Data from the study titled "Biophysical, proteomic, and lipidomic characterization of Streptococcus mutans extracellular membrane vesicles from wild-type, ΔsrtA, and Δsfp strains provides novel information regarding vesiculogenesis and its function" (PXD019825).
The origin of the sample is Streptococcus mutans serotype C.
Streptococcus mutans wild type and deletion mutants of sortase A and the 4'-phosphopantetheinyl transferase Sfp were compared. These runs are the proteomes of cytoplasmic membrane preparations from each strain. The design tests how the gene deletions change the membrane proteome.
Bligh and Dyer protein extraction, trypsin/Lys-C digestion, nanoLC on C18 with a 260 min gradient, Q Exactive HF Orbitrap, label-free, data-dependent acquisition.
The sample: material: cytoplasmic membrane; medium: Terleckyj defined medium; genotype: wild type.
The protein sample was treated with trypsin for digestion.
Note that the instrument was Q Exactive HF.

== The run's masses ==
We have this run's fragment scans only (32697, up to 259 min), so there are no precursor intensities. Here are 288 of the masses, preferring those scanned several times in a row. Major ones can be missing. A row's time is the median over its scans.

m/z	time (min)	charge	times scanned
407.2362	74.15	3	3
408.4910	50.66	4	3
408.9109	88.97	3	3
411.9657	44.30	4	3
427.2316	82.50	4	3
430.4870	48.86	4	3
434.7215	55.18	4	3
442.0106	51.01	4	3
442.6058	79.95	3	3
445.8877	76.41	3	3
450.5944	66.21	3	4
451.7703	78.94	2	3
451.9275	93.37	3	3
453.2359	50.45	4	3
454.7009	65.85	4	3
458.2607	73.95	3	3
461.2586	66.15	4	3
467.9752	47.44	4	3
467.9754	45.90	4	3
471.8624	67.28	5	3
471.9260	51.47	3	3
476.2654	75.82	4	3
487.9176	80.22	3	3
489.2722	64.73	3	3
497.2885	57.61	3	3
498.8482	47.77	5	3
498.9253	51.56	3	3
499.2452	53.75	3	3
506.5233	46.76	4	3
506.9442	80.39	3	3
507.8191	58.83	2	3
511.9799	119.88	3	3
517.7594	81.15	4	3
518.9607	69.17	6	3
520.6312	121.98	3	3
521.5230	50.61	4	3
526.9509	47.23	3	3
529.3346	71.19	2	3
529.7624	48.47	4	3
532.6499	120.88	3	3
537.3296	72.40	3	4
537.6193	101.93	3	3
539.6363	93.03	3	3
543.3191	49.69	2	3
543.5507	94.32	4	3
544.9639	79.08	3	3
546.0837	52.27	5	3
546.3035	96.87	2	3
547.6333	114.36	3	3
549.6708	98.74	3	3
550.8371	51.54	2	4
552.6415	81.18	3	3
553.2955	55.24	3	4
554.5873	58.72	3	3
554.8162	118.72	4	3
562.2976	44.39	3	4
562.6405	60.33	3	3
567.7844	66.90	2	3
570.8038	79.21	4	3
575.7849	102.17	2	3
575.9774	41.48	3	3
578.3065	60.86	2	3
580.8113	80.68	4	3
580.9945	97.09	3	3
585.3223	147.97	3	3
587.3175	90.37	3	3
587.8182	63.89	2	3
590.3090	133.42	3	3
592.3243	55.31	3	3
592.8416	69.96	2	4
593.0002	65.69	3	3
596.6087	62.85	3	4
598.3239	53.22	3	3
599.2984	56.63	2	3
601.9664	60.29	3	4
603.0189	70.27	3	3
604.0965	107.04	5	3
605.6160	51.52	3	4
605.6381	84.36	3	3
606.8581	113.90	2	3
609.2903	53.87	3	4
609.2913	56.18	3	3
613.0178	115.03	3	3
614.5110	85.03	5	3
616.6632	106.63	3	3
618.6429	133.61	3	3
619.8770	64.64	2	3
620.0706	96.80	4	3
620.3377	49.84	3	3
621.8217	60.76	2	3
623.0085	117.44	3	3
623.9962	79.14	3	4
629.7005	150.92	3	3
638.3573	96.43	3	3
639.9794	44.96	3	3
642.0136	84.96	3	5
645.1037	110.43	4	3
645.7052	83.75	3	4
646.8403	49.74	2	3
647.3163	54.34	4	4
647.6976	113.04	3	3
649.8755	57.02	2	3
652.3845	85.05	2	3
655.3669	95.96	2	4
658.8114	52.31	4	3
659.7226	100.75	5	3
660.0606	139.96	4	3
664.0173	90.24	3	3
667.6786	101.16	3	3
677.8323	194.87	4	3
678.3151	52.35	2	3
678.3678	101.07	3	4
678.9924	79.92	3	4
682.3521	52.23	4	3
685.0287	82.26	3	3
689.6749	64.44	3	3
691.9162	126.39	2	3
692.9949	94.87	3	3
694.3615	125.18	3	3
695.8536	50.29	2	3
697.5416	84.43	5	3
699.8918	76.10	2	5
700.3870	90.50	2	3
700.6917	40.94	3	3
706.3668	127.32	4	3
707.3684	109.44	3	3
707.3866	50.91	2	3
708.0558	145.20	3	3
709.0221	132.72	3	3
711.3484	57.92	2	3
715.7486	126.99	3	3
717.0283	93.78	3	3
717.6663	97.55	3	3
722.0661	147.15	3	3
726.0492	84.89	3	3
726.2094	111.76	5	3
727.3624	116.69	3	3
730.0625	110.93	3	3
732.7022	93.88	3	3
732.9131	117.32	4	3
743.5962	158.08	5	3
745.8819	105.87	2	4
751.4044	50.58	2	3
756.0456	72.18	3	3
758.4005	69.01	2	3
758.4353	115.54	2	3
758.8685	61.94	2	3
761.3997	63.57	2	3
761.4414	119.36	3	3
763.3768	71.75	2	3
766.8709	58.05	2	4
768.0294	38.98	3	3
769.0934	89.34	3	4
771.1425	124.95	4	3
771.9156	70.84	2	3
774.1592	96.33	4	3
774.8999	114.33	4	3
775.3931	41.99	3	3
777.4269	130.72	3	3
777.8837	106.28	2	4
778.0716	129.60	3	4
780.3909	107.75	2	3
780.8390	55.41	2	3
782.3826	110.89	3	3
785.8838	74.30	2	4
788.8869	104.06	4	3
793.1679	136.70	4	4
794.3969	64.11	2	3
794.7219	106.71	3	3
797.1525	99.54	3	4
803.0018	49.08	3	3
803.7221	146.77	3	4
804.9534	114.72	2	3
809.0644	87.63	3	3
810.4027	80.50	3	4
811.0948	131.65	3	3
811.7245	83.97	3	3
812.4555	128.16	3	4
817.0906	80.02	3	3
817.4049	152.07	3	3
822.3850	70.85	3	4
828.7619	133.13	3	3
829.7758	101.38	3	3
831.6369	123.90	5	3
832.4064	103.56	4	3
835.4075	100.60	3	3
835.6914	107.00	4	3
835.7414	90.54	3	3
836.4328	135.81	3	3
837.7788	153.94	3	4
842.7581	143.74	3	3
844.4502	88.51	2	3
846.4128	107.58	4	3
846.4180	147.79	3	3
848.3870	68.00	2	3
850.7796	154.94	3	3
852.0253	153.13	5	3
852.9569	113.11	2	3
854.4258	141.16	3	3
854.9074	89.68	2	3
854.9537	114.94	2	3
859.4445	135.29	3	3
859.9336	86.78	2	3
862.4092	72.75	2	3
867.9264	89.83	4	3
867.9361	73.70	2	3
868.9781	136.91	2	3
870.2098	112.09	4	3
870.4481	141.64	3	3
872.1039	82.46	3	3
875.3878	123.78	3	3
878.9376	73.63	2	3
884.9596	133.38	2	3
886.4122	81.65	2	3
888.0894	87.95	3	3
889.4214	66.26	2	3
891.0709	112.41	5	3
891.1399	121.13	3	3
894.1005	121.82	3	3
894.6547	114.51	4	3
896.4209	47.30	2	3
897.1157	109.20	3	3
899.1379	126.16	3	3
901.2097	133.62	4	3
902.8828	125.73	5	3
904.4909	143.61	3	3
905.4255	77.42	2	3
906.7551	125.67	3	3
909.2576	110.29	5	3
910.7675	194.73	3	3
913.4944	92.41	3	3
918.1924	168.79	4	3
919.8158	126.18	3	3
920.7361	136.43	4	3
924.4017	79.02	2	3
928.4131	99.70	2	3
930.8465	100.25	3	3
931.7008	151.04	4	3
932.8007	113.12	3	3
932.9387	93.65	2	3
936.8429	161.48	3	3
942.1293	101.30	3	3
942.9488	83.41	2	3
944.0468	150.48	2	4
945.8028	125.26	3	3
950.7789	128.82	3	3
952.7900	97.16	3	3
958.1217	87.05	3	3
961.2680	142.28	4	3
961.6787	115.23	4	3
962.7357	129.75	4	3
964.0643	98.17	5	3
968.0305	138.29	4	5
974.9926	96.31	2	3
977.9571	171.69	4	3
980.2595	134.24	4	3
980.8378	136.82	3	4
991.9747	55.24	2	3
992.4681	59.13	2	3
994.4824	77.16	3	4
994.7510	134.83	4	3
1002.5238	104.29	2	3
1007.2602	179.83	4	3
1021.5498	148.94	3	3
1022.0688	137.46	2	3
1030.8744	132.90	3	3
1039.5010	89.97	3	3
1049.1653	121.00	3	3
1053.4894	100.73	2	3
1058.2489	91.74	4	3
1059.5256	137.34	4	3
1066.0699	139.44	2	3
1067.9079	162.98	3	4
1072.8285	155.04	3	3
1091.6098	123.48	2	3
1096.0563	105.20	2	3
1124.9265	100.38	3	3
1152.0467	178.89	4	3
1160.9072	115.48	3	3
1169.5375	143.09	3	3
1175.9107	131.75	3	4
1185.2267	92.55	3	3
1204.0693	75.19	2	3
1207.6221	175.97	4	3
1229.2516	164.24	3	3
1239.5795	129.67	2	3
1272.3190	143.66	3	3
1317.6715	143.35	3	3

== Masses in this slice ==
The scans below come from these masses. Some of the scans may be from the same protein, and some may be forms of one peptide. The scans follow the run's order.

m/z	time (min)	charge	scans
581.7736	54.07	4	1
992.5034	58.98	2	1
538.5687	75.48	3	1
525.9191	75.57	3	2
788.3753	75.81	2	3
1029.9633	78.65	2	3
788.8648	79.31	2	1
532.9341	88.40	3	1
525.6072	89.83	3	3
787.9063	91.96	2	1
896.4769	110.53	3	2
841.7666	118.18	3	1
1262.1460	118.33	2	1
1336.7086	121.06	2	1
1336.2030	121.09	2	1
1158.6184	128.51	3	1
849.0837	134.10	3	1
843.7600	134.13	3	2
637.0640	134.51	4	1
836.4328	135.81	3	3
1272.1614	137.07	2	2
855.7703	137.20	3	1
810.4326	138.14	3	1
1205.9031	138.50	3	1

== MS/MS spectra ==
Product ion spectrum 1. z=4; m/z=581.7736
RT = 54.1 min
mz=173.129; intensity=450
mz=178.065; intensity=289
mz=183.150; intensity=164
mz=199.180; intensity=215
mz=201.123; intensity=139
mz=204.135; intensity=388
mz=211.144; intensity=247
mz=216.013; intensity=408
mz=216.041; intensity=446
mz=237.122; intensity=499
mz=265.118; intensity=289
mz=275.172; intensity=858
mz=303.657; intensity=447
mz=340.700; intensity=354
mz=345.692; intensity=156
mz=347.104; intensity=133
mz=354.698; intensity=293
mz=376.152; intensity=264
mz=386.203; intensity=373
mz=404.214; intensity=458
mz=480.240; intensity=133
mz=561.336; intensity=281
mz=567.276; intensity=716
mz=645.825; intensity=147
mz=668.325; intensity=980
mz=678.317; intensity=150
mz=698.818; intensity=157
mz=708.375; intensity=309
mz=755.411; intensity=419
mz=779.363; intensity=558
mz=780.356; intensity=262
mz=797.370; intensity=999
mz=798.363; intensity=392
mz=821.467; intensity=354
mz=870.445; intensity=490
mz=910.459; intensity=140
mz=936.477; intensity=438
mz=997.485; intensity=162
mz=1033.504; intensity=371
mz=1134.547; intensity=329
Plausible peptides:
#1 HKMTPILC[Carbamidomethyl]C[Carbamidomethyl]GESLETYEAGK [99%]
Source protein: Triosephosphate isomerase (tpiA, P72484)
Annotation: 797.370 (y(7)), 668.325 (y(6)), 275.172 (y(3)), 567.276 (y(5)), 779.363 (y(7)-H2O), 237.122 (int(TY-CO)), 404.214 (y(4)), 173.129 (int(SL-CO)), 204.135 (y(2)), 386.203 (y(4)-H2O), 821.467 (b(7)), 354.698 (b(6)^2+), 265.118 (int(TY)), 211.144 (int(PI)), 183.150 (int(PI-CO)), 997.485 (y(9)), 698.818 (b(12)-H2O^2+), 345.692 (b(6)-H2O^2+), 910.459 (y(8)), 201.123 (int(SL)), 480.240 (b(4)-H2O), 347.104 (int(C[Carbamidomethyl]GE))

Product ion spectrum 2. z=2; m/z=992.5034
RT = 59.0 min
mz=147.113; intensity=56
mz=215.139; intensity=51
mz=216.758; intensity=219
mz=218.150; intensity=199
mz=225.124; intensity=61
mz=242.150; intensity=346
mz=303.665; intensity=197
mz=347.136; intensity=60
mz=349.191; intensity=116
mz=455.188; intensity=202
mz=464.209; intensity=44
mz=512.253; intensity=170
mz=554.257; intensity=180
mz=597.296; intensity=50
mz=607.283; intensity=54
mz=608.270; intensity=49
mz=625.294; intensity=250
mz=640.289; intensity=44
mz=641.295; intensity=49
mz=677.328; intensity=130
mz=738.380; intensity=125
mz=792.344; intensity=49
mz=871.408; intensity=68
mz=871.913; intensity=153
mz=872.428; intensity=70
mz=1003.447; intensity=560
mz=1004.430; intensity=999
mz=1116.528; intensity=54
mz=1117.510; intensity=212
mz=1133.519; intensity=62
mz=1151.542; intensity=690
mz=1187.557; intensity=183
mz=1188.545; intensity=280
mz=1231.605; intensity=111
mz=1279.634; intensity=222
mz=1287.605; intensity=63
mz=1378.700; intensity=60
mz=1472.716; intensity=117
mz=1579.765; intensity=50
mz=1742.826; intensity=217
Plausible peptides:
#1 IQYGGSVKPENVAEYMAK [90%]
Source protein: Triosephosphate isomerase (tpiA, P72484)
Annotation: 1151.542 (y(10)), 242.150 (b(2)), 1279.634 (y(11)), 1742.826 (y(16)), 218.150 (y(2)), 512.253 (y(4)), 871.913 (y(16)^2+), 1472.716 (b(14)), 349.191 (y(3)), 1133.519 (y(10)-H2O), 225.124 (b(2)-NH3), 1378.700 (y(12)), 147.113 (y(1)), 1579.765 (y(15)), 641.295 (y(5)), 640.289 (int(PENVAE))

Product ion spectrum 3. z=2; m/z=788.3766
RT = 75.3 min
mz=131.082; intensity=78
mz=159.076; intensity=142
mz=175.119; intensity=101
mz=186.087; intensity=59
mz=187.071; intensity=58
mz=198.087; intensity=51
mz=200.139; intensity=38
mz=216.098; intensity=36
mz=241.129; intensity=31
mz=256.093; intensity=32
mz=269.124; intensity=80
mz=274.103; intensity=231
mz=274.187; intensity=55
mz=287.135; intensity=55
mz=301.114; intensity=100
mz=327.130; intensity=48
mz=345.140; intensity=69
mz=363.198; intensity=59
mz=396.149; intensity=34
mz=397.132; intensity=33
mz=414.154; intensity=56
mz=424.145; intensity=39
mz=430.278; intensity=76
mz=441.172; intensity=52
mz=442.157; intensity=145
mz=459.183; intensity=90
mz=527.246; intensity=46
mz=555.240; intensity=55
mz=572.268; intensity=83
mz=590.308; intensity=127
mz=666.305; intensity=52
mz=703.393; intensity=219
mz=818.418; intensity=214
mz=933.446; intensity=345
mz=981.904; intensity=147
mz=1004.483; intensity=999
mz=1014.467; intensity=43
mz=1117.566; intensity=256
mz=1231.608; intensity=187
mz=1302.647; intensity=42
Plausible peptides:
#1 SADANIADDIC[Carbamidomethyl]GVVR [99%]
Source protein: Triosephosphate isomerase (tpiA, P72484)
Annotation: 1004.483 (y(9)), 933.446 (y(8)), 1117.566 (y(10)), 274.103 (b(3)), 703.393 (y(6)), 818.418 (y(7)), 1231.608 (y(11)), 442.157 (b(5)-NH3), 159.076 (b(2)), 590.308 (y(5)), 175.119 (y(1)), 301.114 (int(DAN)), 459.183 (b(5)), 572.268 (b(6)), 131.082 (a(2)), 430.278 (y(4)), 345.140 (b(4)), 186.087 (int(AN)), 187.071 (int(AD)), 555.240 (b(6)-NH3), 274.187 (y(2)), 441.172 (b(5)-H2O), 327.130 (b(4)-H2O), 1302.647 (y(12)), 256.093 (b(3)-H2O)

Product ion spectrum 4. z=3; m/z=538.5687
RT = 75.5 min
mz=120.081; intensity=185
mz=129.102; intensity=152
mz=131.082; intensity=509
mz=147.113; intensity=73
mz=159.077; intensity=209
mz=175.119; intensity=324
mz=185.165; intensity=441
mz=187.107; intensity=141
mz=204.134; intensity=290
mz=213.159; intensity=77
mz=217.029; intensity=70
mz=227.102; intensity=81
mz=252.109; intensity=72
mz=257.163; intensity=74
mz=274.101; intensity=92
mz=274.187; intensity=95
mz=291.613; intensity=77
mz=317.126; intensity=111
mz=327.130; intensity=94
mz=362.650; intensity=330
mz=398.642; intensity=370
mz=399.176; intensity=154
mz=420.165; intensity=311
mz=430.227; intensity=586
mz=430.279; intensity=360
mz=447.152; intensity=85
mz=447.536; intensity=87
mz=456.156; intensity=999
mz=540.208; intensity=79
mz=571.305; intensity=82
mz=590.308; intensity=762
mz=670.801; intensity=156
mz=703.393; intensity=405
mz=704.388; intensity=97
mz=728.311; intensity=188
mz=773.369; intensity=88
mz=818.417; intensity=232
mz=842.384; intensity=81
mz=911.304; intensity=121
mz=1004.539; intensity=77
Compared with scan 3, the neutral mass is about 37.95 Da heavier. The peaks in common include that scan's b(2), b(3), y(1), y(2), y(4), y(5), y(6) and y(7).
Plausible peptides:
#1 SADANIADDIC[Carbamidomethyl]GVVR with a calcium ion in place of two protons (+37.947 Da) (unlocalised) [90%]
Source protein: Triosephosphate isomerase (tpiA, P72484)
Annotation: 590.308 (y(5)), 131.082 (a(2)), 703.393 (y(6)), 430.279 (y(4)), 175.119 (y(1)), 818.417 (y(7)), 159.077 (b(2)), 728.311 (y(13)^2+), 670.801 (y(12)^2+), 911.304 (b(9)), 317.126 (int(C[Carbamidomethyl]GV)), 274.187 (y(2)), 327.130 (b(4)-H2O), 274.101 (b(3)), 447.536 (y(12)^3+), 257.163 (y(2)-NH3)

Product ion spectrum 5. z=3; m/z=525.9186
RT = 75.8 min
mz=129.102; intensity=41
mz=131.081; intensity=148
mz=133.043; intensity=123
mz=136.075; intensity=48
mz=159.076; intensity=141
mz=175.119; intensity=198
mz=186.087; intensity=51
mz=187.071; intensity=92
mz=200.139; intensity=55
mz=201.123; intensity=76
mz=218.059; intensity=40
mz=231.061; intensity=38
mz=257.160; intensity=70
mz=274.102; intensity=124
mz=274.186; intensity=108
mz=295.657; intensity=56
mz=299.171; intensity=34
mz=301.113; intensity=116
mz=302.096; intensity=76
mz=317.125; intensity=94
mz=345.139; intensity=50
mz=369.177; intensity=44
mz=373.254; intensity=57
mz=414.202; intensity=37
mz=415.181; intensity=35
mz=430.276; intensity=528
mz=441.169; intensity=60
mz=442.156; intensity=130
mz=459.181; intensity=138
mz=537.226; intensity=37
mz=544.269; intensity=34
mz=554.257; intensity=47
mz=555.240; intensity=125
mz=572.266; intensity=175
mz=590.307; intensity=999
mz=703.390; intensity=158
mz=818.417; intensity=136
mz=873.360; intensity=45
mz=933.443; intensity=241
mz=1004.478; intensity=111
Same neutral mass as scan 3, in a different charge state. The peaks in common include that scan's y(1), y(2), y(4), y(5), y(6), y(7), y(8) and y(9).
Plausible peptides:
#1 SADANIADDIC[Carbamidomethyl]GVVR [99%]
Source protein: Triosephosphate isomerase (tpiA, P72484)
Annotation: 590.307 (y(5)), 430.276 (y(4)), 933.443 (y(8)), 175.119 (y(1)), 572.266 (b(6)), 703.390 (y(6)), 131.081 (a(2)), 159.076 (b(2)), 459.181 (b(5)), 818.417 (y(7)), 442.156 (b(5)-NH3), 555.240 (b(6)-NH3), 274.102 (b(3)), 133.043 (C(cam) immonium), 301.113 (int(DAN)), 1004.478 (y(9)), 274.186 (y(2)), 317.125 (int(C[Carbamidomethyl]GV)), 187.071 (int(AD)), 302.096 (int(ADD)), 257.160 (y(2)-NH3), 441.169 (b(5)-H2O), 373.254 (y(3)), 295.657 (y(5)^2+), 186.087 (int(AN)), 345.139 (b(4)), 554.257 (b(6)-H2O), 873.360 (b(9)), 218.059 (int(C[Carbamidomethyl]G)), 231.061 (int(DD)), 415.181 (int(IADD)), 544.269 (a(6)), 299.171 (int(ANI))

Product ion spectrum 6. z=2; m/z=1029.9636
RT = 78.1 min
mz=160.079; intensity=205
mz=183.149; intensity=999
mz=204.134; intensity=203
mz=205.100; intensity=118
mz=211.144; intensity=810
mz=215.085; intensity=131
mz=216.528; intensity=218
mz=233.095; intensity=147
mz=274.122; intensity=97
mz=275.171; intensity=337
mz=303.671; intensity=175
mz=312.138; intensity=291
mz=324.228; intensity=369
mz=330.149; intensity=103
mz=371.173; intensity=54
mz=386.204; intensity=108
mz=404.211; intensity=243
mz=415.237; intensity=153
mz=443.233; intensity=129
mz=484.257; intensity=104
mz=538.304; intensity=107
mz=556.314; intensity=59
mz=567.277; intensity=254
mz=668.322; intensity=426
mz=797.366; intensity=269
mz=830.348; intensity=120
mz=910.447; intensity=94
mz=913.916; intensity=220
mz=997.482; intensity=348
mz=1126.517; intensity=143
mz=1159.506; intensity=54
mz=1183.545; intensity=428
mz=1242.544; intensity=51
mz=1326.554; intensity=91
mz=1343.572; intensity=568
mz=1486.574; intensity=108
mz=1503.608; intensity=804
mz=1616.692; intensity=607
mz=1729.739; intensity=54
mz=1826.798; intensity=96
Compared with scan 1, the neutral mass is about 265.15 Da lighter. Shared peaks include scan 1's y(2), y(3), y(4), y(5), y(6), y(7), y(8) and y(9). Moved by the same mass: scan 1's b(7) to 556.314 (b(5) here).
Plausible peptides:
#1 MTPILC[Carbamidomethyl]C[Carbamidomethyl]GESLETYEAGK [99%]
Source protein: Triosephosphate isomerase (tpiA, P72484)
Annotation: 183.149 (int(PI-CO)), 211.144 (int(PI)), 1503.608 (y(13)), 1616.692 (y(14)), 1343.572 (y(12)), 1183.545 (y(11)), 668.322 (y(6)), 324.228 (int(PIL)), 997.482 (y(9)), 275.171 (y(3)), 312.138 (b(3)-H2O), 797.366 (y(7)), 567.277 (y(5)), 404.211 (y(4)), 913.916 (y(16)^2+), 204.134 (y(2)), 415.237 (a(4)), 233.095 (b(2)), 1126.517 (y(10)), 215.085 (b(2)-H2O), 443.233 (b(4)), 205.100 (a(2)), 386.204 (y(4)-H2O), 1486.574 (y(13)-NH3), 538.304 (b(5)-H2O), 484.257 (int(PILC[Carbamidomethyl])), 330.149 (b(3)), 274.122 (int(LC[Carbamidomethyl])), 910.447 (y(8)), 1326.554 (y(12)-NH3), 556.314 (b(5))

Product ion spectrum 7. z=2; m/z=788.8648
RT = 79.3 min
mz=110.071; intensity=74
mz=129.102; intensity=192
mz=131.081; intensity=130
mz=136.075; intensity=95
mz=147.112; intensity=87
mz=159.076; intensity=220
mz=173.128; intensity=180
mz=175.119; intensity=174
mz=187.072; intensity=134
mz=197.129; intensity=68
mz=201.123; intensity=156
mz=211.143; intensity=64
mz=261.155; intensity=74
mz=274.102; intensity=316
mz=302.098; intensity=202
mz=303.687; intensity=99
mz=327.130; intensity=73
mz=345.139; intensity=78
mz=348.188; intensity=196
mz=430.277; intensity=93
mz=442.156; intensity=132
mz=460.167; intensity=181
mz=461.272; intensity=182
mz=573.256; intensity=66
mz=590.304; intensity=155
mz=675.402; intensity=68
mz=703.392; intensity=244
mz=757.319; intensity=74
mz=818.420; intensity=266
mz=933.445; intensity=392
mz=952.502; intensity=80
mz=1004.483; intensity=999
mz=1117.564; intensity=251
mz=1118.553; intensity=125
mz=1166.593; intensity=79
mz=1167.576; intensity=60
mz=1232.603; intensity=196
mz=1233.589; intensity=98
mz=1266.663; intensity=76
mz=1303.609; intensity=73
Relative to scan 3, the neutral mass is about 0.98 Da heavier. The peaks in common include scan 3's y(1), y(4), y(5), y(6), y(7), y(8), y(9) and y(10). Shifted by that mass: scan 3's b(5) to 460.167, b(6) to 573.256, y(11) to 1232.603.
Plausible peptides:
#1 SADAN[Deamidated]IADDIC[Carbamidomethyl]GVVR [99%]
Source protein: Triosephosphate isomerase (tpiA, P72484)
Annotation: 1004.483 (y(9)), 933.445 (y(8)), 274.102 (b(3)), 818.420 (y(7)), 1117.564 (y(10)), 703.392 (y(6)), 159.076 (b(2)), 302.098 (int(DAN[Deamidated])), 1232.603 (y(11)), 460.167 (b(5)), 175.119 (y(1)), 590.304 (y(5)), 187.072 (int(AD)), 442.156 (b(5)-H2O), 131.081 (a(2)), 430.277 (y(4)), 345.139 (b(4)), 327.130 (b(4)-H2O), 573.256 (b(6))

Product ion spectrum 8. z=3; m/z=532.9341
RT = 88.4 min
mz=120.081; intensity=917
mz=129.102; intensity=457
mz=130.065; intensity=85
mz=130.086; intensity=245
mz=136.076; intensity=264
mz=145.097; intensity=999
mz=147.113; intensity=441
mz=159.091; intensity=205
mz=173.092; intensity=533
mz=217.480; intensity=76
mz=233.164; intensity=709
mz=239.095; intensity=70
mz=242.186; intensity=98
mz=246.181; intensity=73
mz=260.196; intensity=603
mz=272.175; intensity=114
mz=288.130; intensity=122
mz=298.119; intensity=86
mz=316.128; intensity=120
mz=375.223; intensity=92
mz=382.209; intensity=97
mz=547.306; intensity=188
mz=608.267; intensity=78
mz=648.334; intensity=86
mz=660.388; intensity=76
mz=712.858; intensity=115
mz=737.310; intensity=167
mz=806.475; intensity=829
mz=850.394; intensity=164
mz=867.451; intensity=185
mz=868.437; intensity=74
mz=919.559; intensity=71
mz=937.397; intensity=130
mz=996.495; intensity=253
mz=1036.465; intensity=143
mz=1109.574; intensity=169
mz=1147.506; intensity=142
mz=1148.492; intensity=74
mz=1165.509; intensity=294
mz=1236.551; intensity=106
Plausible peptides:
#1 TAEWIEGQITADLK with a sodium ion in place of a proton (+21.982 Da) (unlocalised) [90%]
Source protein: Triosephosphate isomerase (tpiA, P72484)
Annotation: 145.097 (a(2)), 260.196 (y(2)), 173.092 (b(2)), 129.102 (y(1)-H2O), 147.113 (y(1)), 996.495 (y(9)), 130.086 (y(1)-NH3), 159.091 (W immonium), 547.306 (y(5)), 1109.574 (y(10)), 937.397 (b(8)), 316.128 (int(EW)), 712.858 (y(12)^2+), 242.186 (y(2)-H2O), 375.223 (y(3)), 298.119 (int(EW-H2O)), 648.334 (y(11)^2+), 660.388 (y(6))

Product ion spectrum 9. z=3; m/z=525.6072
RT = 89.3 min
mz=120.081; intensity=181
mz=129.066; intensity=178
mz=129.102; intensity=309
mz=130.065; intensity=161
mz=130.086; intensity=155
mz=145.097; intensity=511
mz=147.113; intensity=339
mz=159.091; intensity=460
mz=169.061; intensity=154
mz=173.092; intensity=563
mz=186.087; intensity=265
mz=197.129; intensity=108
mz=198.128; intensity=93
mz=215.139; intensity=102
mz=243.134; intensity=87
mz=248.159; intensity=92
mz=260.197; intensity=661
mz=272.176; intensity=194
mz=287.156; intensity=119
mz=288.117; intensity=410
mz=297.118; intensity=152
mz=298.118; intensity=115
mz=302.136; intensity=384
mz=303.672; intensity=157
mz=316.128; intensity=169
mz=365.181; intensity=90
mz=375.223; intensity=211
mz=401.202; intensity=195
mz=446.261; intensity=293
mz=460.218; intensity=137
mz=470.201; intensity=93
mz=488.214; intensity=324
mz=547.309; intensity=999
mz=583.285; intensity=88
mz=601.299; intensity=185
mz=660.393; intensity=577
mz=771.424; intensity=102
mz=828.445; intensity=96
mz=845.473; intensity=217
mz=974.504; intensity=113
Against scan 8, the neutral mass is about 21.98 Da lighter. Recurring here: that scan's b(2), y(1), y(2), y(3), y(5) and y(6).
Plausible peptides:
#1 TAEWIEGQITADLK [99%]
Source protein: Triosephosphate isomerase (tpiA, P72484)
Annotation: 547.309 (y(5)), 260.197 (y(2)), 660.393 (y(6)), 173.092 (b(2)), 145.097 (a(2)), 159.091 (W immonium), 288.117 (int(TAD)), 302.136 (b(3)), 147.113 (y(1)), 488.214 (b(4)), 129.102 (y(1)-H2O), 446.261 (y(4)), 186.087 (int(GQ)), 845.473 (y(8)), 375.223 (y(3)), 401.202 (int(ITAD)), 601.299 (b(5)), 316.128 (int(EW)), 130.086 (y(1)-NH3), 460.218 (a(4)), 298.118 (int(EW-H2O)), 197.129 (int(IT-H2O)), 771.424 (y(7)-NH3), 215.139 (int(IT)), 828.445 (y(8)-NH3), 470.201 (b(4)-H2O), 583.285 (b(5)-H2O), 243.134 (int(IE))

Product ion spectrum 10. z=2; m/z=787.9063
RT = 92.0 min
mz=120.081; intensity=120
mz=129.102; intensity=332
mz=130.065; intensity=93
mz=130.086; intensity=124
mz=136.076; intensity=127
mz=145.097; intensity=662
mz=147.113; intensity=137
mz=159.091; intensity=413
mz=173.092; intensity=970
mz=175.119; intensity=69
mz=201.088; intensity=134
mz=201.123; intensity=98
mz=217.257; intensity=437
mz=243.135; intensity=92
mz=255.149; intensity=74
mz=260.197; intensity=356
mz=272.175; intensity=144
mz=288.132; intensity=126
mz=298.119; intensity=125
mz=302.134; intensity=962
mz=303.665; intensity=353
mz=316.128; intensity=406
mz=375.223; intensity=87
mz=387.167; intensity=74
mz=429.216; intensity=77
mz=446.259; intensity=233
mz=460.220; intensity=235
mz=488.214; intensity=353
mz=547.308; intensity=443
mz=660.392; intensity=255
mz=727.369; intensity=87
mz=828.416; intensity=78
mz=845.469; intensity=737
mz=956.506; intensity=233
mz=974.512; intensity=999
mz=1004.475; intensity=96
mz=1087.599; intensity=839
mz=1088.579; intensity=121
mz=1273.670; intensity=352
The same neutral mass as scan 9, in a different charge state, but 3 min later. The peaks in common include that scan's b(4), y(1), y(2), y(3), y(4), y(5), y(6) and y(8).
Plausible peptides:
#1 TAEWIEGQITADLK [99%]
Source protein: Triosephosphate isomerase (tpiA, P72484)
Annotation: 974.512 (y(9)), 173.092 (b(2)), 302.134 (b(3)), 1087.599 (y(10)), 845.469 (y(8)), 145.097 (a(2)), 547.308 (y(5)), 159.091 (W immonium), 316.128 (int(EW)), 260.197 (y(2)), 488.214 (b(4)), 1273.670 (y(11)), 129.102 (y(1)-H2O), 660.392 (y(6)), 460.220 (a(4)), 446.259 (y(4)), 956.506 (y(9)-H2O), 147.113 (y(1)), 201.088 (int(AE)), 288.132 (int(EW-CO)), 298.119 (int(EW-H2O)), 130.086 (y(1)-NH3), 243.135 (int(IE)), 375.223 (y(3)), 429.216 (int(EWI)), 387.167 (int(AEW))

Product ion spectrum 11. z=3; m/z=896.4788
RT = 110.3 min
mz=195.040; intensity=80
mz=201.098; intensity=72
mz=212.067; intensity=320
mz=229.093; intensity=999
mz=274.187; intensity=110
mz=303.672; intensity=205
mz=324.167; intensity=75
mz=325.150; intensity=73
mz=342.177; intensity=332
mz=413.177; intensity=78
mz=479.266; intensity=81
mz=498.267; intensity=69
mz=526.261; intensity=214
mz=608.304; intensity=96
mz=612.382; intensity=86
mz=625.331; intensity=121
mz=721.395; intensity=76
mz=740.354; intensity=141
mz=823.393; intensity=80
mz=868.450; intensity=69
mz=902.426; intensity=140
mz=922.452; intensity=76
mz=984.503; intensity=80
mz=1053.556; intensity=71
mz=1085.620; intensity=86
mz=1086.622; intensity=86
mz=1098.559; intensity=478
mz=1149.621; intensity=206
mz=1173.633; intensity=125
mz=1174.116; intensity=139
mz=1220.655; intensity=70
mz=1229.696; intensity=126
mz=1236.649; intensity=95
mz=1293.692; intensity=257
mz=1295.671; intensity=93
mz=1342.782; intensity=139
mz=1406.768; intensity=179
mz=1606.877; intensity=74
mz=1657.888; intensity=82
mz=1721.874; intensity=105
Plausible peptides:
#1 NNIPSNNLVDTVIGSPALFLEGM[Oxidation]KK [90%]
Source protein: Triosephosphate isomerase (tpiA, P72484)
Annotation: 229.093 (b(2)), 342.177 (b(3)), 212.067 (b(2)-NH3), 1293.692 (y(12)), 526.261 (b(5)), 1149.621 (y(10)), 1406.768 (y(13)), 1173.633 (y(22)^2+), 625.331 (int(PSNNLV)), 608.304 (y(5)), 1236.649 (y(11)), 479.266 (y(4)), 413.177 (int(PSNN)), 721.395 (y(6)), 324.167 (b(3)-H2O), 1606.877 (y(15)), 325.150 (b(3)-NH3), 201.098 (a(2)), 498.267 (a(5)), 868.450 (y(7))

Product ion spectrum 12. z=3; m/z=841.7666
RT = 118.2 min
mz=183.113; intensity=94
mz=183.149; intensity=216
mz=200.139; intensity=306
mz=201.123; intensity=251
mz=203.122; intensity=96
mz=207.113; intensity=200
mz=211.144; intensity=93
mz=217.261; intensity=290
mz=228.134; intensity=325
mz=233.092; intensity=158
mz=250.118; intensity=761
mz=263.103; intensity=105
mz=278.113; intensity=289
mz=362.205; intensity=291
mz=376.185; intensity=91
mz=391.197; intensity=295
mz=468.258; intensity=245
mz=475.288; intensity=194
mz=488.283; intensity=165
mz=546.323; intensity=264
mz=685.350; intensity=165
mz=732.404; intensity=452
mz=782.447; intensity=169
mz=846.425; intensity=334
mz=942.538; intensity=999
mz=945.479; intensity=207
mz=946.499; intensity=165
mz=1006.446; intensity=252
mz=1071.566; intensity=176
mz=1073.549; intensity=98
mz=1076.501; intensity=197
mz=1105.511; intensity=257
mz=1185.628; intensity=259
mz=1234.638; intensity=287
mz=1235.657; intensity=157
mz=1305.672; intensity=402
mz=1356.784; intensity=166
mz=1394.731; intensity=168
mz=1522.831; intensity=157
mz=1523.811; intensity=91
Plausible peptides:
#1 GLSAEQVSSM[Oxidation]VIAYEPIWAIGTGK [90%]
Source protein: Triosephosphate isomerase (tpiA, P72484)
Annotation: 942.538 (y(9)), 732.404 (y(7)), 1305.672 (y(12)), 362.205 (y(4)), 1234.638 (y(11)), 546.323 (y(6)), 1105.511 (b(11)), 1006.446 (b(10)), 468.258 (int(PIWA)), 475.288 (y(5)), 1071.566 (y(10)), 685.350 (b(7))

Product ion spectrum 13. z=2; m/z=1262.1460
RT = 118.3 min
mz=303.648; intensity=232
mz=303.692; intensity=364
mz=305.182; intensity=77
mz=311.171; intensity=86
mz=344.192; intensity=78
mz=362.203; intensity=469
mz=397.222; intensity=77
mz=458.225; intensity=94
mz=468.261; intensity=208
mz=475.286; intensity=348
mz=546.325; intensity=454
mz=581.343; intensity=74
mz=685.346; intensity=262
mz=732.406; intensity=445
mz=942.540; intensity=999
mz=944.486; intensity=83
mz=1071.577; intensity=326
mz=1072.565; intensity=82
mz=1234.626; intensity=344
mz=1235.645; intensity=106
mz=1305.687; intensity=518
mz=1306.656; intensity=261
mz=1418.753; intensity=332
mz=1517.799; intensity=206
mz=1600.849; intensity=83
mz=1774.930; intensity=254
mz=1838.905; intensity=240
The same neutral mass as scan 12, in a different charge state and at about the same time. Shared peaks include scan 12's y(4), y(5), y(6), y(7), y(9), y(10), y(11) and y(12).
Plausible peptides:
#1 GLSAEQVSSM[Oxidation]VIAYEPIWAIGTGK [99%]
Source protein: Triosephosphate isomerase (tpiA, P72484)
Annotation: 942.540 (y(9)), 1305.687 (y(12)), 362.203 (y(4)), 546.325 (y(6)), 732.406 (y(7)), 475.286 (y(5)), 1234.626 (y(11)), 1418.753 (y(13)), 1071.577 (y(10)), 685.346 (b(7)), 1774.930 (y(17)-CH4SO), 1838.905 (y(17)), 468.261 (int(PIWA)), 458.225 (b(5)), 311.171 (b(4)-H2O), 344.192 (y(4)-H2O), 305.182 (y(3)), 397.222 (int(PIW)), 581.343 (int(PIWAI))

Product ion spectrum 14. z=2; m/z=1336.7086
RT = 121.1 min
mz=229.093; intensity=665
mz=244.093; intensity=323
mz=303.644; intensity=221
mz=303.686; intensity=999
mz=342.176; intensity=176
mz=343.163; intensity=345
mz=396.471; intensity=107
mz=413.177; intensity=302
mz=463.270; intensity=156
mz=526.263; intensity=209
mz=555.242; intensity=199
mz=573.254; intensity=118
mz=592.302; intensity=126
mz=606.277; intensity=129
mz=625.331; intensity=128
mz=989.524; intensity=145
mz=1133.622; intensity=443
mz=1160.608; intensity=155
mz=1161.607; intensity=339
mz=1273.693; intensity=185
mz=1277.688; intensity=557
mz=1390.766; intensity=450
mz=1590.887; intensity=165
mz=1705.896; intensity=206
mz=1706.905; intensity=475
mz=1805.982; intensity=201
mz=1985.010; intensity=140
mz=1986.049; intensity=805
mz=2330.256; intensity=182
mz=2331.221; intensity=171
Plausible peptides:
#1 NNIPSNNLVDTVIGSPALFLEGMKK isolated at M+1 [70%]
#2 NNIPSN[Deamidated]NLVDTVIGSPALFLEGMKK [10%]
#3 NNIPSNN[Deamidated]LVDTVIGSPALFLEGMKK [10%]
The extra dalton could be deamidation or an isotope peak.
Source protein: Triosephosphate isomerase (tpiA, P72484)
Annotation (top candidate): 229.093 (b(2)), 1277.688 (y(12)), 1706.905 (y(16) isotope), 1390.766 (y(13)), 1133.622 (y(10)), 413.177 (int(PSNN)), 526.263 (b(5)), 1705.896 (y(16)), 2330.256 (y(22)), 342.176 (b(3)), 1590.887 (y(15)), 463.270 (y(4)), 625.331 (int(PSNNLV)), 592.302 (y(5))

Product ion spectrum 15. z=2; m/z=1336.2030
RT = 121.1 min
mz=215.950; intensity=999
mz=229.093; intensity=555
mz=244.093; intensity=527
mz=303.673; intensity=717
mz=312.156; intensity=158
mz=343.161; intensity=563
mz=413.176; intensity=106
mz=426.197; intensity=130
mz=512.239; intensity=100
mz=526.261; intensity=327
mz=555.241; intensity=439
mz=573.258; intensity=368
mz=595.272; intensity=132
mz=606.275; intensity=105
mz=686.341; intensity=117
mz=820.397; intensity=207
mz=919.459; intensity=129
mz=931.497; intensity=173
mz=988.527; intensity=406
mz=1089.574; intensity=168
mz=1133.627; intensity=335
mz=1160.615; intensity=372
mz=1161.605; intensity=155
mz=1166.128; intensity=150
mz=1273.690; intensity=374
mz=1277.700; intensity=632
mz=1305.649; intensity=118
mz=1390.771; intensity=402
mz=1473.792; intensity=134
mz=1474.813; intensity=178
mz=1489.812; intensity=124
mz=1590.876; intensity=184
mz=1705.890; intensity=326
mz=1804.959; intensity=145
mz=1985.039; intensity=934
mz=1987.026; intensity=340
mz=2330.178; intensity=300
Against scan 11, this peptide measures about 16.02 Da lighter. Recurring here: that scan's b(2) and b(5). Moved by the same mass: that scan's y(13) to 1390.771, y(15) to 1590.876.
Plausible peptides:
#1 NNIPSNNLVDTVIGSPALFLEGMKK [90%]
Source protein: Triosephosphate isomerase (tpiA, P72484)
Annotation: 1277.700 (y(12)), 229.093 (b(2)), 1390.771 (y(13)), 1133.627 (y(10)), 526.261 (b(5)), 1705.890 (y(16)), 1590.876 (y(15)), 1804.959 (y(17)), 1489.812 (y(14)), 413.176 (int(PSNN))
Another precursor seems to contribute: NEVTEIPDDAITVIATGPLTSDSLAK, charge 2, m/z 1335.69; its peaks: 244.093 (b(2)), 343.161 (b(3)), 931.497 (y(9)), 988.527 (y(10)), 1089.574 (y(11)), 1160.615 (y(12)), 1273.690 (y(13)), 1985.039 (y(20))

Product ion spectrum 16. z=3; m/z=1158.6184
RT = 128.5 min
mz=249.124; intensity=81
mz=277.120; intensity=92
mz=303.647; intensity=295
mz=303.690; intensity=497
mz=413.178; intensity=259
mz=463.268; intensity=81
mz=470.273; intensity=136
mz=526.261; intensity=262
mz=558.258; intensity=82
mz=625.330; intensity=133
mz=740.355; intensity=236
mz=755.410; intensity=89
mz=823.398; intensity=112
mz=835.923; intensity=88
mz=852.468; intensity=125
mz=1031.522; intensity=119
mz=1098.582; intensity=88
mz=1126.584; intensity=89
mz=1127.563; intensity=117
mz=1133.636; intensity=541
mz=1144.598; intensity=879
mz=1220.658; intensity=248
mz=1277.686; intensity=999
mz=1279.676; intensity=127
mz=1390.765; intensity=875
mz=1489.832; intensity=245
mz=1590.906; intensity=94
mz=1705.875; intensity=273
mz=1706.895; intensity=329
Compared with scan 15, this peptide measures about 802.44 Da heavier. Shared peaks include scan 15's y(10), y(12), y(13), y(14) and y(15). Shifted by that mass: scan 15's b(2) to 1031.522 (b(9) here).
Plausible peptides:
#1 EFIDAVKNNIPSNNLVDTVIGSPALFLEGMKK [90%]
Source protein: Triosephosphate isomerase (tpiA, P72484)
Annotation: 1277.686 (y(12)), 1144.598 (b(10)), 1390.765 (y(13)), 1133.636 (y(10)), 526.261 (int(PSNNL)), 413.178 (int(PSNN)), 1220.658 (y(11)), 1489.832 (y(14)), 470.273 (int(KNNI)), 625.330 (int(PSNNLV)), 852.468 (y(7)), 1031.522 (b(9)), 1127.563 (b(10)-NH3), 1590.906 (y(15)), 277.120 (b(2)), 1126.584 (b(10)-H2O), 558.258 (b(5)-H2O), 463.268 (y(4)), 249.124 (a(2))

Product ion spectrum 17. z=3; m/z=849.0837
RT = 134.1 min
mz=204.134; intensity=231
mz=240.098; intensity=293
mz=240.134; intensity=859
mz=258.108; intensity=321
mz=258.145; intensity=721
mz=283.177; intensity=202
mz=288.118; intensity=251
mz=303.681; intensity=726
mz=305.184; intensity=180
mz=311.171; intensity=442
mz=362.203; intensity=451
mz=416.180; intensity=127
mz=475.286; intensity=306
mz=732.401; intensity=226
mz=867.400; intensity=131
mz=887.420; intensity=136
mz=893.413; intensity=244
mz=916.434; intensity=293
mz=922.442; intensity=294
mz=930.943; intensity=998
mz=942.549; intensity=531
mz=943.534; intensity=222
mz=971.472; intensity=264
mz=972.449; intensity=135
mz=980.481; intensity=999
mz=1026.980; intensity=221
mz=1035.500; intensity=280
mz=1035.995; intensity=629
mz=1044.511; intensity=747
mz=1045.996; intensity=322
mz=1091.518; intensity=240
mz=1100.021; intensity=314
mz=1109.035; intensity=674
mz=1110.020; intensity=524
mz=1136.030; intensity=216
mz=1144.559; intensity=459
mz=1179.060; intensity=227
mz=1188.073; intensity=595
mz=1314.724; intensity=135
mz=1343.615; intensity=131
Relative to scan 12, this peptide measures about 21.95 Da heavier. Recurring here: scan 12's y(4), y(5), y(7) and y(9).
Plausible peptides:
#1 GLSAEQVSSMVIAYEPIWAIGTGK with a calcium ion in place of two protons (+37.947 Da) (unlocalised) [90%]
Source protein: Triosephosphate isomerase (tpiA, P72484)
Annotation: 980.481 (y(18)^2+), 930.943 (y(17)^2+), 240.134 (b(3)-H2O), 1044.511 (y(19)^2+), 258.145 (b(3)), 1109.035 (y(20)^2+), 1035.995 (y(19)-NH3^2+), 1188.073 (y(22)^2+), 942.549 (y(9)), 1144.559 (y(21)^2+), 362.203 (y(4)), 311.171 (b(4)-H2O), 258.108 (int(EQ)), 1100.021 (y(20)-H2O^2+), 475.286 (y(5)), 922.442 (y(17)-NH3^2+), 240.098 (int(EQ-H2O)), 1035.500 (y(19)-H2O^2+), 971.472 (y(18)-H2O^2+), 288.118 (int(SAE)), 1091.518 (y(10)-H2O), 204.134 (y(2)), 1179.060 (y(22)-H2O^2+), 732.401 (y(7)), 1136.030 (y(21)-NH3^2+), 305.184 (y(3)), 887.420 (y(16)^2+), 972.449 (b(10)-H2O), 1343.615 (y(12)), 416.180 (int(SAEQ))

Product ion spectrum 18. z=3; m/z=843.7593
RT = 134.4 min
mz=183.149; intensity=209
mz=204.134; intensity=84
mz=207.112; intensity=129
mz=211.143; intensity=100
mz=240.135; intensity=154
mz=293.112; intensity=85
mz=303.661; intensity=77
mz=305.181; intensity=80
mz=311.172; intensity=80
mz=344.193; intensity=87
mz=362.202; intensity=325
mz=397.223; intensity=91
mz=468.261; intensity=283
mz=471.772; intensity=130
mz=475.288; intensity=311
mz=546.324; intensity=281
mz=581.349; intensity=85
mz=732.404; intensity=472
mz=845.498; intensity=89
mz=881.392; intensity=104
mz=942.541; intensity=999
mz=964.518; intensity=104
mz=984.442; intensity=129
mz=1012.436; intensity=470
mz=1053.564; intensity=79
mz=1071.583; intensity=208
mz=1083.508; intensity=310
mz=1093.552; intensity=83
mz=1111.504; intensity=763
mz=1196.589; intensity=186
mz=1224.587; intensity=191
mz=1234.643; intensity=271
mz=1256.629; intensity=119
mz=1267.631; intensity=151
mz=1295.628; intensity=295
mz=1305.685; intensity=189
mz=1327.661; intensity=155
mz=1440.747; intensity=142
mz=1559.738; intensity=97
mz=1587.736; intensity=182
Compared with scan 12, this peptide measures about 5.98 Da heavier. The peaks in common include that scan's y(4), y(5), y(6), y(7), y(9), y(10), y(11) and y(12). Moved by the same mass: that scan's b(10) to 1012.436, b(11) to 1111.504.
Plausible peptides:
#1 GLSAEQVSSMVIAYEPIWAIGTGK + a sodium ion in place of a proton (+21.982 Da) (site open) [90%]
Source protein: Triosephosphate isomerase (tpiA, P72484)
Annotation: 942.541 (y(9)), 1111.504 (b(11)), 732.404 (y(7)), 1012.436 (b(10)), 362.202 (y(4)), 475.288 (y(5)), 1083.508 (a(11)), 1295.628 (b(13)), 468.261 (int(PIWA)), 546.324 (y(6)), 1234.643 (y(11)), 183.149 (int(PI-CO)), 1071.583 (y(10)), 1224.587 (b(12)), 1305.685 (y(12)), 1196.589 (a(12)), 1587.736 (b(15)), 240.135 (b(3)-H2O), 1267.631 (a(13)), 471.772 (y(9)^2+), 984.442 (a(10)), 881.392 (b(9)), 211.143 (int(PI)), 1559.738 (a(15)), 397.223 (int(PIW)), 344.193 (y(4)-H2O), 293.112 (int(YE)), 204.134 (y(2)), 311.172 (b(4)-H2O), 305.181 (y(3)), 1053.564 (y(10)-H2O)

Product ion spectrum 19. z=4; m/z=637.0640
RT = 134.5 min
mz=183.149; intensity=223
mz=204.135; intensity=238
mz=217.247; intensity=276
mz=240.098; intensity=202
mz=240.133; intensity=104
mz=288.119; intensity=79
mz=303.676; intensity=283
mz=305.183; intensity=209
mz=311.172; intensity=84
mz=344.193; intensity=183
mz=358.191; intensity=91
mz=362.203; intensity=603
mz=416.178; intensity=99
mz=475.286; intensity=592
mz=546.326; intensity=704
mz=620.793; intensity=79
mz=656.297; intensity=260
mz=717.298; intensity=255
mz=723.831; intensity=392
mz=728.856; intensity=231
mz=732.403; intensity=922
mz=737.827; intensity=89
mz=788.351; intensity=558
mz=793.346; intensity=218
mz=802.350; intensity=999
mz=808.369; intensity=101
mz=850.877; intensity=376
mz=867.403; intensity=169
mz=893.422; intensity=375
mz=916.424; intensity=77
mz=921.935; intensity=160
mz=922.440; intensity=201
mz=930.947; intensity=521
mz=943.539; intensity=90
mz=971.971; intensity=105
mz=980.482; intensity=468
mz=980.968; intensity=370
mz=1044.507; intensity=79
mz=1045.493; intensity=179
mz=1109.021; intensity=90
Plausible peptides:
#1 GLSAEQVSSMVIAYEPIWAIGTGK, carrying a calcium ion in place of two protons (+37.947 Da) at an undetermined site [40%]
Source protein: Triosephosphate isomerase (tpiA, P72484), if the peptide is right
Annotation: 732.403 (y(7)), 546.326 (y(6)), 362.203 (y(4)), 475.286 (y(5)), 930.947 (y(17)^2+), 980.482 (y(18)^2+), 204.135 (y(2)), 728.856 (y(13)^2+), 305.183 (y(3)), 922.440 (y(17)-NH3^2+), 344.193 (y(4)-H2O), 921.935 (y(17)-H2O^2+), 971.971 (y(18)-NH3^2+), 240.133 (b(3)-H2O), 416.178 (int(SAEQ)), 358.191 (y(7)-NH3^2+), 1109.021 (y(20)^2+), 311.172 (b(4)-H2O), 1044.507 (y(19)^2+), 288.119 (int(SAE))

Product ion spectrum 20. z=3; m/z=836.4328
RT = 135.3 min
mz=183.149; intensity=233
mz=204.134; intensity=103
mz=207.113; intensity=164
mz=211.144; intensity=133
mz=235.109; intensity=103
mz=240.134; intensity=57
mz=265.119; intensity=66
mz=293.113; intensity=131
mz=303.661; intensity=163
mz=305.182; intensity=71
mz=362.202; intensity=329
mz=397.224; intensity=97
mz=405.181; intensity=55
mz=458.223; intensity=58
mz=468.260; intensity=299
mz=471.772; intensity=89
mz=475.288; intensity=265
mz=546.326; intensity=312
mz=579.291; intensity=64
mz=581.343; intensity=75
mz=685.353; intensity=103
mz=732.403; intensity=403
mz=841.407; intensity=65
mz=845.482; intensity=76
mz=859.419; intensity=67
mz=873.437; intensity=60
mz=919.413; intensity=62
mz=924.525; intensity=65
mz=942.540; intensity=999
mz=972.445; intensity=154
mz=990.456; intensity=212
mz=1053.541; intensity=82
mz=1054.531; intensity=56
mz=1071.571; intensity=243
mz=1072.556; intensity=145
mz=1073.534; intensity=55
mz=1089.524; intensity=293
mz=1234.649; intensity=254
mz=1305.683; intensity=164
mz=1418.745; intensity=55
Relative to scan 13, this peptide measures about 16.00 Da lighter. Shared peaks include scan 13's y(4), y(5), y(6), y(7), y(9), y(10), y(11) and y(12).
Plausible peptides:
#1 GLSAEQVSSMVIAYEPIWAIGTGK [99%]
Source protein: Triosephosphate isomerase (tpiA, P72484)
Annotation: 942.540 (y(9)), 732.403 (y(7)), 362.202 (y(4)), 546.326 (y(6)), 468.260 (int(PIWA)), 1089.524 (b(11)), 475.288 (y(5)), 1234.649 (y(11)), 1071.571 (y(10)), 183.149 (int(PI-CO)), 990.456 (b(10)), 1305.683 (y(12)), 207.113 (int(AY-CO)), 972.445 (b(10)-H2O), 211.144 (int(PI)), 293.113 (int(YE)), 235.109 (int(AY)), 204.134 (y(2)), 685.353 (b(7)), 397.224 (int(PIW)), 471.772 (y(9)^2+), 845.482 (y(8)), 581.343 (int(PIWAI)), 305.182 (y(3)), 859.419 (b(9)), 265.119 (int(YE-CO)), 841.407 (b(9)-H2O), 924.525 (y(9)-H2O), 458.223 (b(5)), 240.134 (b(3)-H2O), 405.181 (int(VSSM))

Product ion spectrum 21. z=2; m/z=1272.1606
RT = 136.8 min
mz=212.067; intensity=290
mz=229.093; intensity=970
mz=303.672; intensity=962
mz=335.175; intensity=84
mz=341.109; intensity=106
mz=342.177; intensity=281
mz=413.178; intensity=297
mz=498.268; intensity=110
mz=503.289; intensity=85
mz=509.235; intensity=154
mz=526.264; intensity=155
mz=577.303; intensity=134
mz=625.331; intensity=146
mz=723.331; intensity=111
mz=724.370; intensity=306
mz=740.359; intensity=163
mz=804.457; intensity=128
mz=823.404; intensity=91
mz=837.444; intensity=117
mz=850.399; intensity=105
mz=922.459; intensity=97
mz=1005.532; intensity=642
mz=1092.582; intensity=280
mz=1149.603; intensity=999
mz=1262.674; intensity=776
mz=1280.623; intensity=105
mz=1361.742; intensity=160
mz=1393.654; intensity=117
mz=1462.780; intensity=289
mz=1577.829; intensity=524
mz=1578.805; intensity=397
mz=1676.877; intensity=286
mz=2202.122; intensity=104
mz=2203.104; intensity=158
Relative to scan 15, this peptide measures about 128.08 Da lighter. The peaks in common include scan 15's b(2) and b(5). Moved by the same mass: scan 15's y(10) to 1005.532 (y(9) here), y(12) to 1149.603 (y(11) here), y(13) to 1262.674 (y(12) here), y(14) to 1361.742 (y(13) here), y(15) to 1462.780 (y(14) here).
Plausible peptides:
#1 NNIPSNNLVDTVIGSPALFLEGMK [99%]
Source protein: Triosephosphate isomerase (tpiA, P72484)
Annotation: 1149.603 (y(11)), 229.093 (b(2)), 1262.674 (y(12)), 1005.532 (y(9)), 1577.829 (y(15)), 724.370 (y(6)), 413.178 (int(PSNN)), 212.067 (b(2)-NH3), 1462.780 (y(14)), 1676.877 (y(16)), 342.177 (b(3)), 1092.582 (y(10)), 1361.742 (y(13)), 526.264 (b(5)), 509.235 (b(5)-NH3), 625.331 (int(PSNNLV)), 577.303 (y(5)), 837.444 (y(7)), 498.268 (a(5)), 850.399 (b(8)-NH3), 2202.122 (y(21)), 503.289 (int(LFLE)), 335.175 (y(3))

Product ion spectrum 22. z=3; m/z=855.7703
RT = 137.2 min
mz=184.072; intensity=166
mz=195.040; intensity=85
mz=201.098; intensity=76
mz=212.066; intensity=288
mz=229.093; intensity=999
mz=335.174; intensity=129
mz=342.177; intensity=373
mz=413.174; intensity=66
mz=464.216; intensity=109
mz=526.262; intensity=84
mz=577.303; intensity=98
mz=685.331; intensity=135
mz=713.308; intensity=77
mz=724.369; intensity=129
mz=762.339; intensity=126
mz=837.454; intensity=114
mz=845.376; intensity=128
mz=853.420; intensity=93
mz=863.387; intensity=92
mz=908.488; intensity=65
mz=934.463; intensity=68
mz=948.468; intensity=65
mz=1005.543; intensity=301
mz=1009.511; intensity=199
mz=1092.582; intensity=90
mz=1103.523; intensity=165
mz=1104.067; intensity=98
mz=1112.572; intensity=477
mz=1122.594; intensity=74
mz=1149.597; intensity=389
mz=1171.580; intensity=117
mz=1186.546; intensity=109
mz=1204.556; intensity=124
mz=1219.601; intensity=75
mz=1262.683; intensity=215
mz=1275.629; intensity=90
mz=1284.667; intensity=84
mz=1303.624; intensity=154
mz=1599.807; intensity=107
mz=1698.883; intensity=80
Relative to scan 21, the neutral mass is about 21.98 Da heavier. Recurring here: scan 21's y(3), y(5), y(6), y(7), y(9), y(10), y(11) and y(12). Shifted by that mass: scan 21's y(15) to 1599.807, y(16) to 1698.883.
Plausible peptides:
#1 NNIPSNNLVDTVIGSPALFLEGMK and a sodium ion in place of a proton (+21.982 Da), position not fixed by the fragments [90%]
Source protein: Triosephosphate isomerase (tpiA, P72484)
Annotation: 229.093 (b(2)), 1112.572 (y(21)^2+), 1149.597 (y(11)), 342.177 (b(3)), 1005.543 (y(9)), 212.066 (b(2)-NH3), 1262.683 (y(12)), 1303.624 (b(12)), 335.174 (y(3)), 724.369 (y(6)), 1204.556 (b(11)), 837.454 (y(7)), 464.216 (y(4)), 1186.546 (b(11)-H2O), 1599.807 (y(15)), 577.303 (y(5)), 1275.629 (a(12)), 1092.582 (y(10)), 526.262 (b(5)), 1698.883 (y(16)), 201.098 (a(2)), 908.488 (y(8))

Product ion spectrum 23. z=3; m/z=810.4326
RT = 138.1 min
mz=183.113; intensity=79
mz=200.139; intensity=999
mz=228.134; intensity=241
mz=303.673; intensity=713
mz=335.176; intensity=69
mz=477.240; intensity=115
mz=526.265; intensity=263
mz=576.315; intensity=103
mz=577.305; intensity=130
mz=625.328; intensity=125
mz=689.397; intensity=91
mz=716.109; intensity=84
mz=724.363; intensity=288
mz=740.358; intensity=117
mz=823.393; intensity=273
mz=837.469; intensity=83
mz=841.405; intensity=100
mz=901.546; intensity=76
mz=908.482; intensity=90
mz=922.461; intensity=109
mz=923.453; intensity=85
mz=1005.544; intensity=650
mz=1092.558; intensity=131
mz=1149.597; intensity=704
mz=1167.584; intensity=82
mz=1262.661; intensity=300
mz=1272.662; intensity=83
Against scan 21, this peptide measures about 114.03 Da lighter. Shared peaks include that scan's y(3), y(5), y(6), y(9), y(10), y(11) and y(12).
Plausible peptides:
#1 NIPSNNLVDTVIGSPALFLEGMK [99%]
Source protein: Triosephosphate isomerase (tpiA, P72484)
Annotation: 200.139 (a(2)), 1149.597 (y(11)), 1005.544 (y(9)), 1262.661 (y(12)), 724.363 (y(6)), 526.265 (b(5)), 228.134 (b(2)), 1092.558 (y(10)), 577.305 (y(5)), 625.328 (int(PSNNLV)), 908.482 (y(8)), 837.469 (y(7)), 1167.584 (b(11)), 335.176 (y(3))

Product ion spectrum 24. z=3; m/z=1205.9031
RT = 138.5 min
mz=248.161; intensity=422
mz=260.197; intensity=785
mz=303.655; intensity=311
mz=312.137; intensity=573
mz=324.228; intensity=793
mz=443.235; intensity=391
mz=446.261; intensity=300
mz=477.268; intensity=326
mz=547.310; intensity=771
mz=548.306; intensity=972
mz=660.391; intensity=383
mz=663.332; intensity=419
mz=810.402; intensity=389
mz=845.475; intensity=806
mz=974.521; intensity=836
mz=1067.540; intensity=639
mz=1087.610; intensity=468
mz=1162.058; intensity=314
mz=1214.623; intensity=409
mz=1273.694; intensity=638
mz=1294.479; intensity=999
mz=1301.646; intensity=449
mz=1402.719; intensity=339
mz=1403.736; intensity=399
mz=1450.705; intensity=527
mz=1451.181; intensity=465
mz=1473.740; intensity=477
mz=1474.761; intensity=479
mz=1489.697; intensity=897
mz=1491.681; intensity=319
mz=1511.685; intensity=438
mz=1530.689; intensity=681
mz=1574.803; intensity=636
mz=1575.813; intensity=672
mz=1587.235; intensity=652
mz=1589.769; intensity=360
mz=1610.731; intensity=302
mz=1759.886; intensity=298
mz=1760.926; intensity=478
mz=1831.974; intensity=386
Plausible peptides: no peptide assigned

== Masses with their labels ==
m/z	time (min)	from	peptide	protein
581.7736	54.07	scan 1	HKMTPILC[Carbamidomethyl]C[Carbamidomethyl]GESLETYEAGK	tpiA
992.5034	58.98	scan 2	IQYGGSVKPENVAEYMAK	tpiA
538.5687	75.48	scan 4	SADANIADDIC[Carbamidomethyl]GVVR plus a calcium ion in place of two protons (+37.947 Da), site not determined	tpiA
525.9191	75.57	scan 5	SADANIADDIC[Carbamidomethyl]GVVR	tpiA
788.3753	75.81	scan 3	SADANIADDIC[Carbamidomethyl]GVVR	tpiA
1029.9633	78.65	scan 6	MTPILC[Carbamidomethyl]C[Carbamidomethyl]GESLETYEAGK	tpiA
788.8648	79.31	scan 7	SADAN[Deamidated]IADDIC[Carbamidomethyl]GVVR	tpiA
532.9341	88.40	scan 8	TAEWIEGQITADLK with a sodium ion in place of a proton (+21.982 Da); the site is not settled	tpiA
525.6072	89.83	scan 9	TAEWIEGQITADLK	tpiA
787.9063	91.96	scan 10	TAEWIEGQITADLK	tpiA
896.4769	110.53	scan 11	NNIPSNNLVDTVIGSPALFLEGM[Oxidation]KK	tpiA
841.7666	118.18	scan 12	GLSAEQVSSM[Oxidation]VIAYEPIWAIGTGK	tpiA
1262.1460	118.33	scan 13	GLSAEQVSSM[Oxidation]VIAYEPIWAIGTGK	tpiA
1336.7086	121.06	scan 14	NNIPSNNLVDTVIGSPALFLEGMKK isolated at M+1 (uncertain)	tpiA
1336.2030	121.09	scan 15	NNIPSNNLVDTVIGSPALFLEGMKK	tpiA
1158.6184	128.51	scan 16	EFIDAVKNNIPSNNLVDTVIGSPALFLEGMKK	tpiA
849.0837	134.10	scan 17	GLSAEQVSSMVIAYEPIWAIGTGK + a calcium ion in place of two protons (+37.947 Da) (site open)	tpiA
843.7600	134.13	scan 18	GLSAEQVSSMVIAYEPIWAIGTGK plus a sodium ion in place of a proton (+21.982 Da), site not determined	tpiA
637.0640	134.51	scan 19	GLSAEQVSSMVIAYEPIWAIGTGK + a calcium ion in place of two protons (+37.947 Da) (site open) (only a guess)	tpiA, if the peptide is right
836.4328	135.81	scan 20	GLSAEQVSSMVIAYEPIWAIGTGK	tpiA
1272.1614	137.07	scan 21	NNIPSNNLVDTVIGSPALFLEGMK	tpiA
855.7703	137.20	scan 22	NNIPSNNLVDTVIGSPALFLEGMK and a sodium ion in place of a proton (+21.982 Da), position not fixed by the fragments	tpiA
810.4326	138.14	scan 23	NIPSNNLVDTVIGSPALFLEGMK	tpiA
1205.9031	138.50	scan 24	unknown	-

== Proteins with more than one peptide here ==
- Scans 1, 2, 3, 4, 5, 6, 7, 8, 9, 10, 11, 12, 13, 14, 15, 16, 17, 18, 20, 21, 22 and 23: 10 peptides of Triosephosphate isomerase (tpiA, P72484). These scans cover residues 22-53, 120-192 and 209-226 of its 252 residues. Scan 19 may belong here too.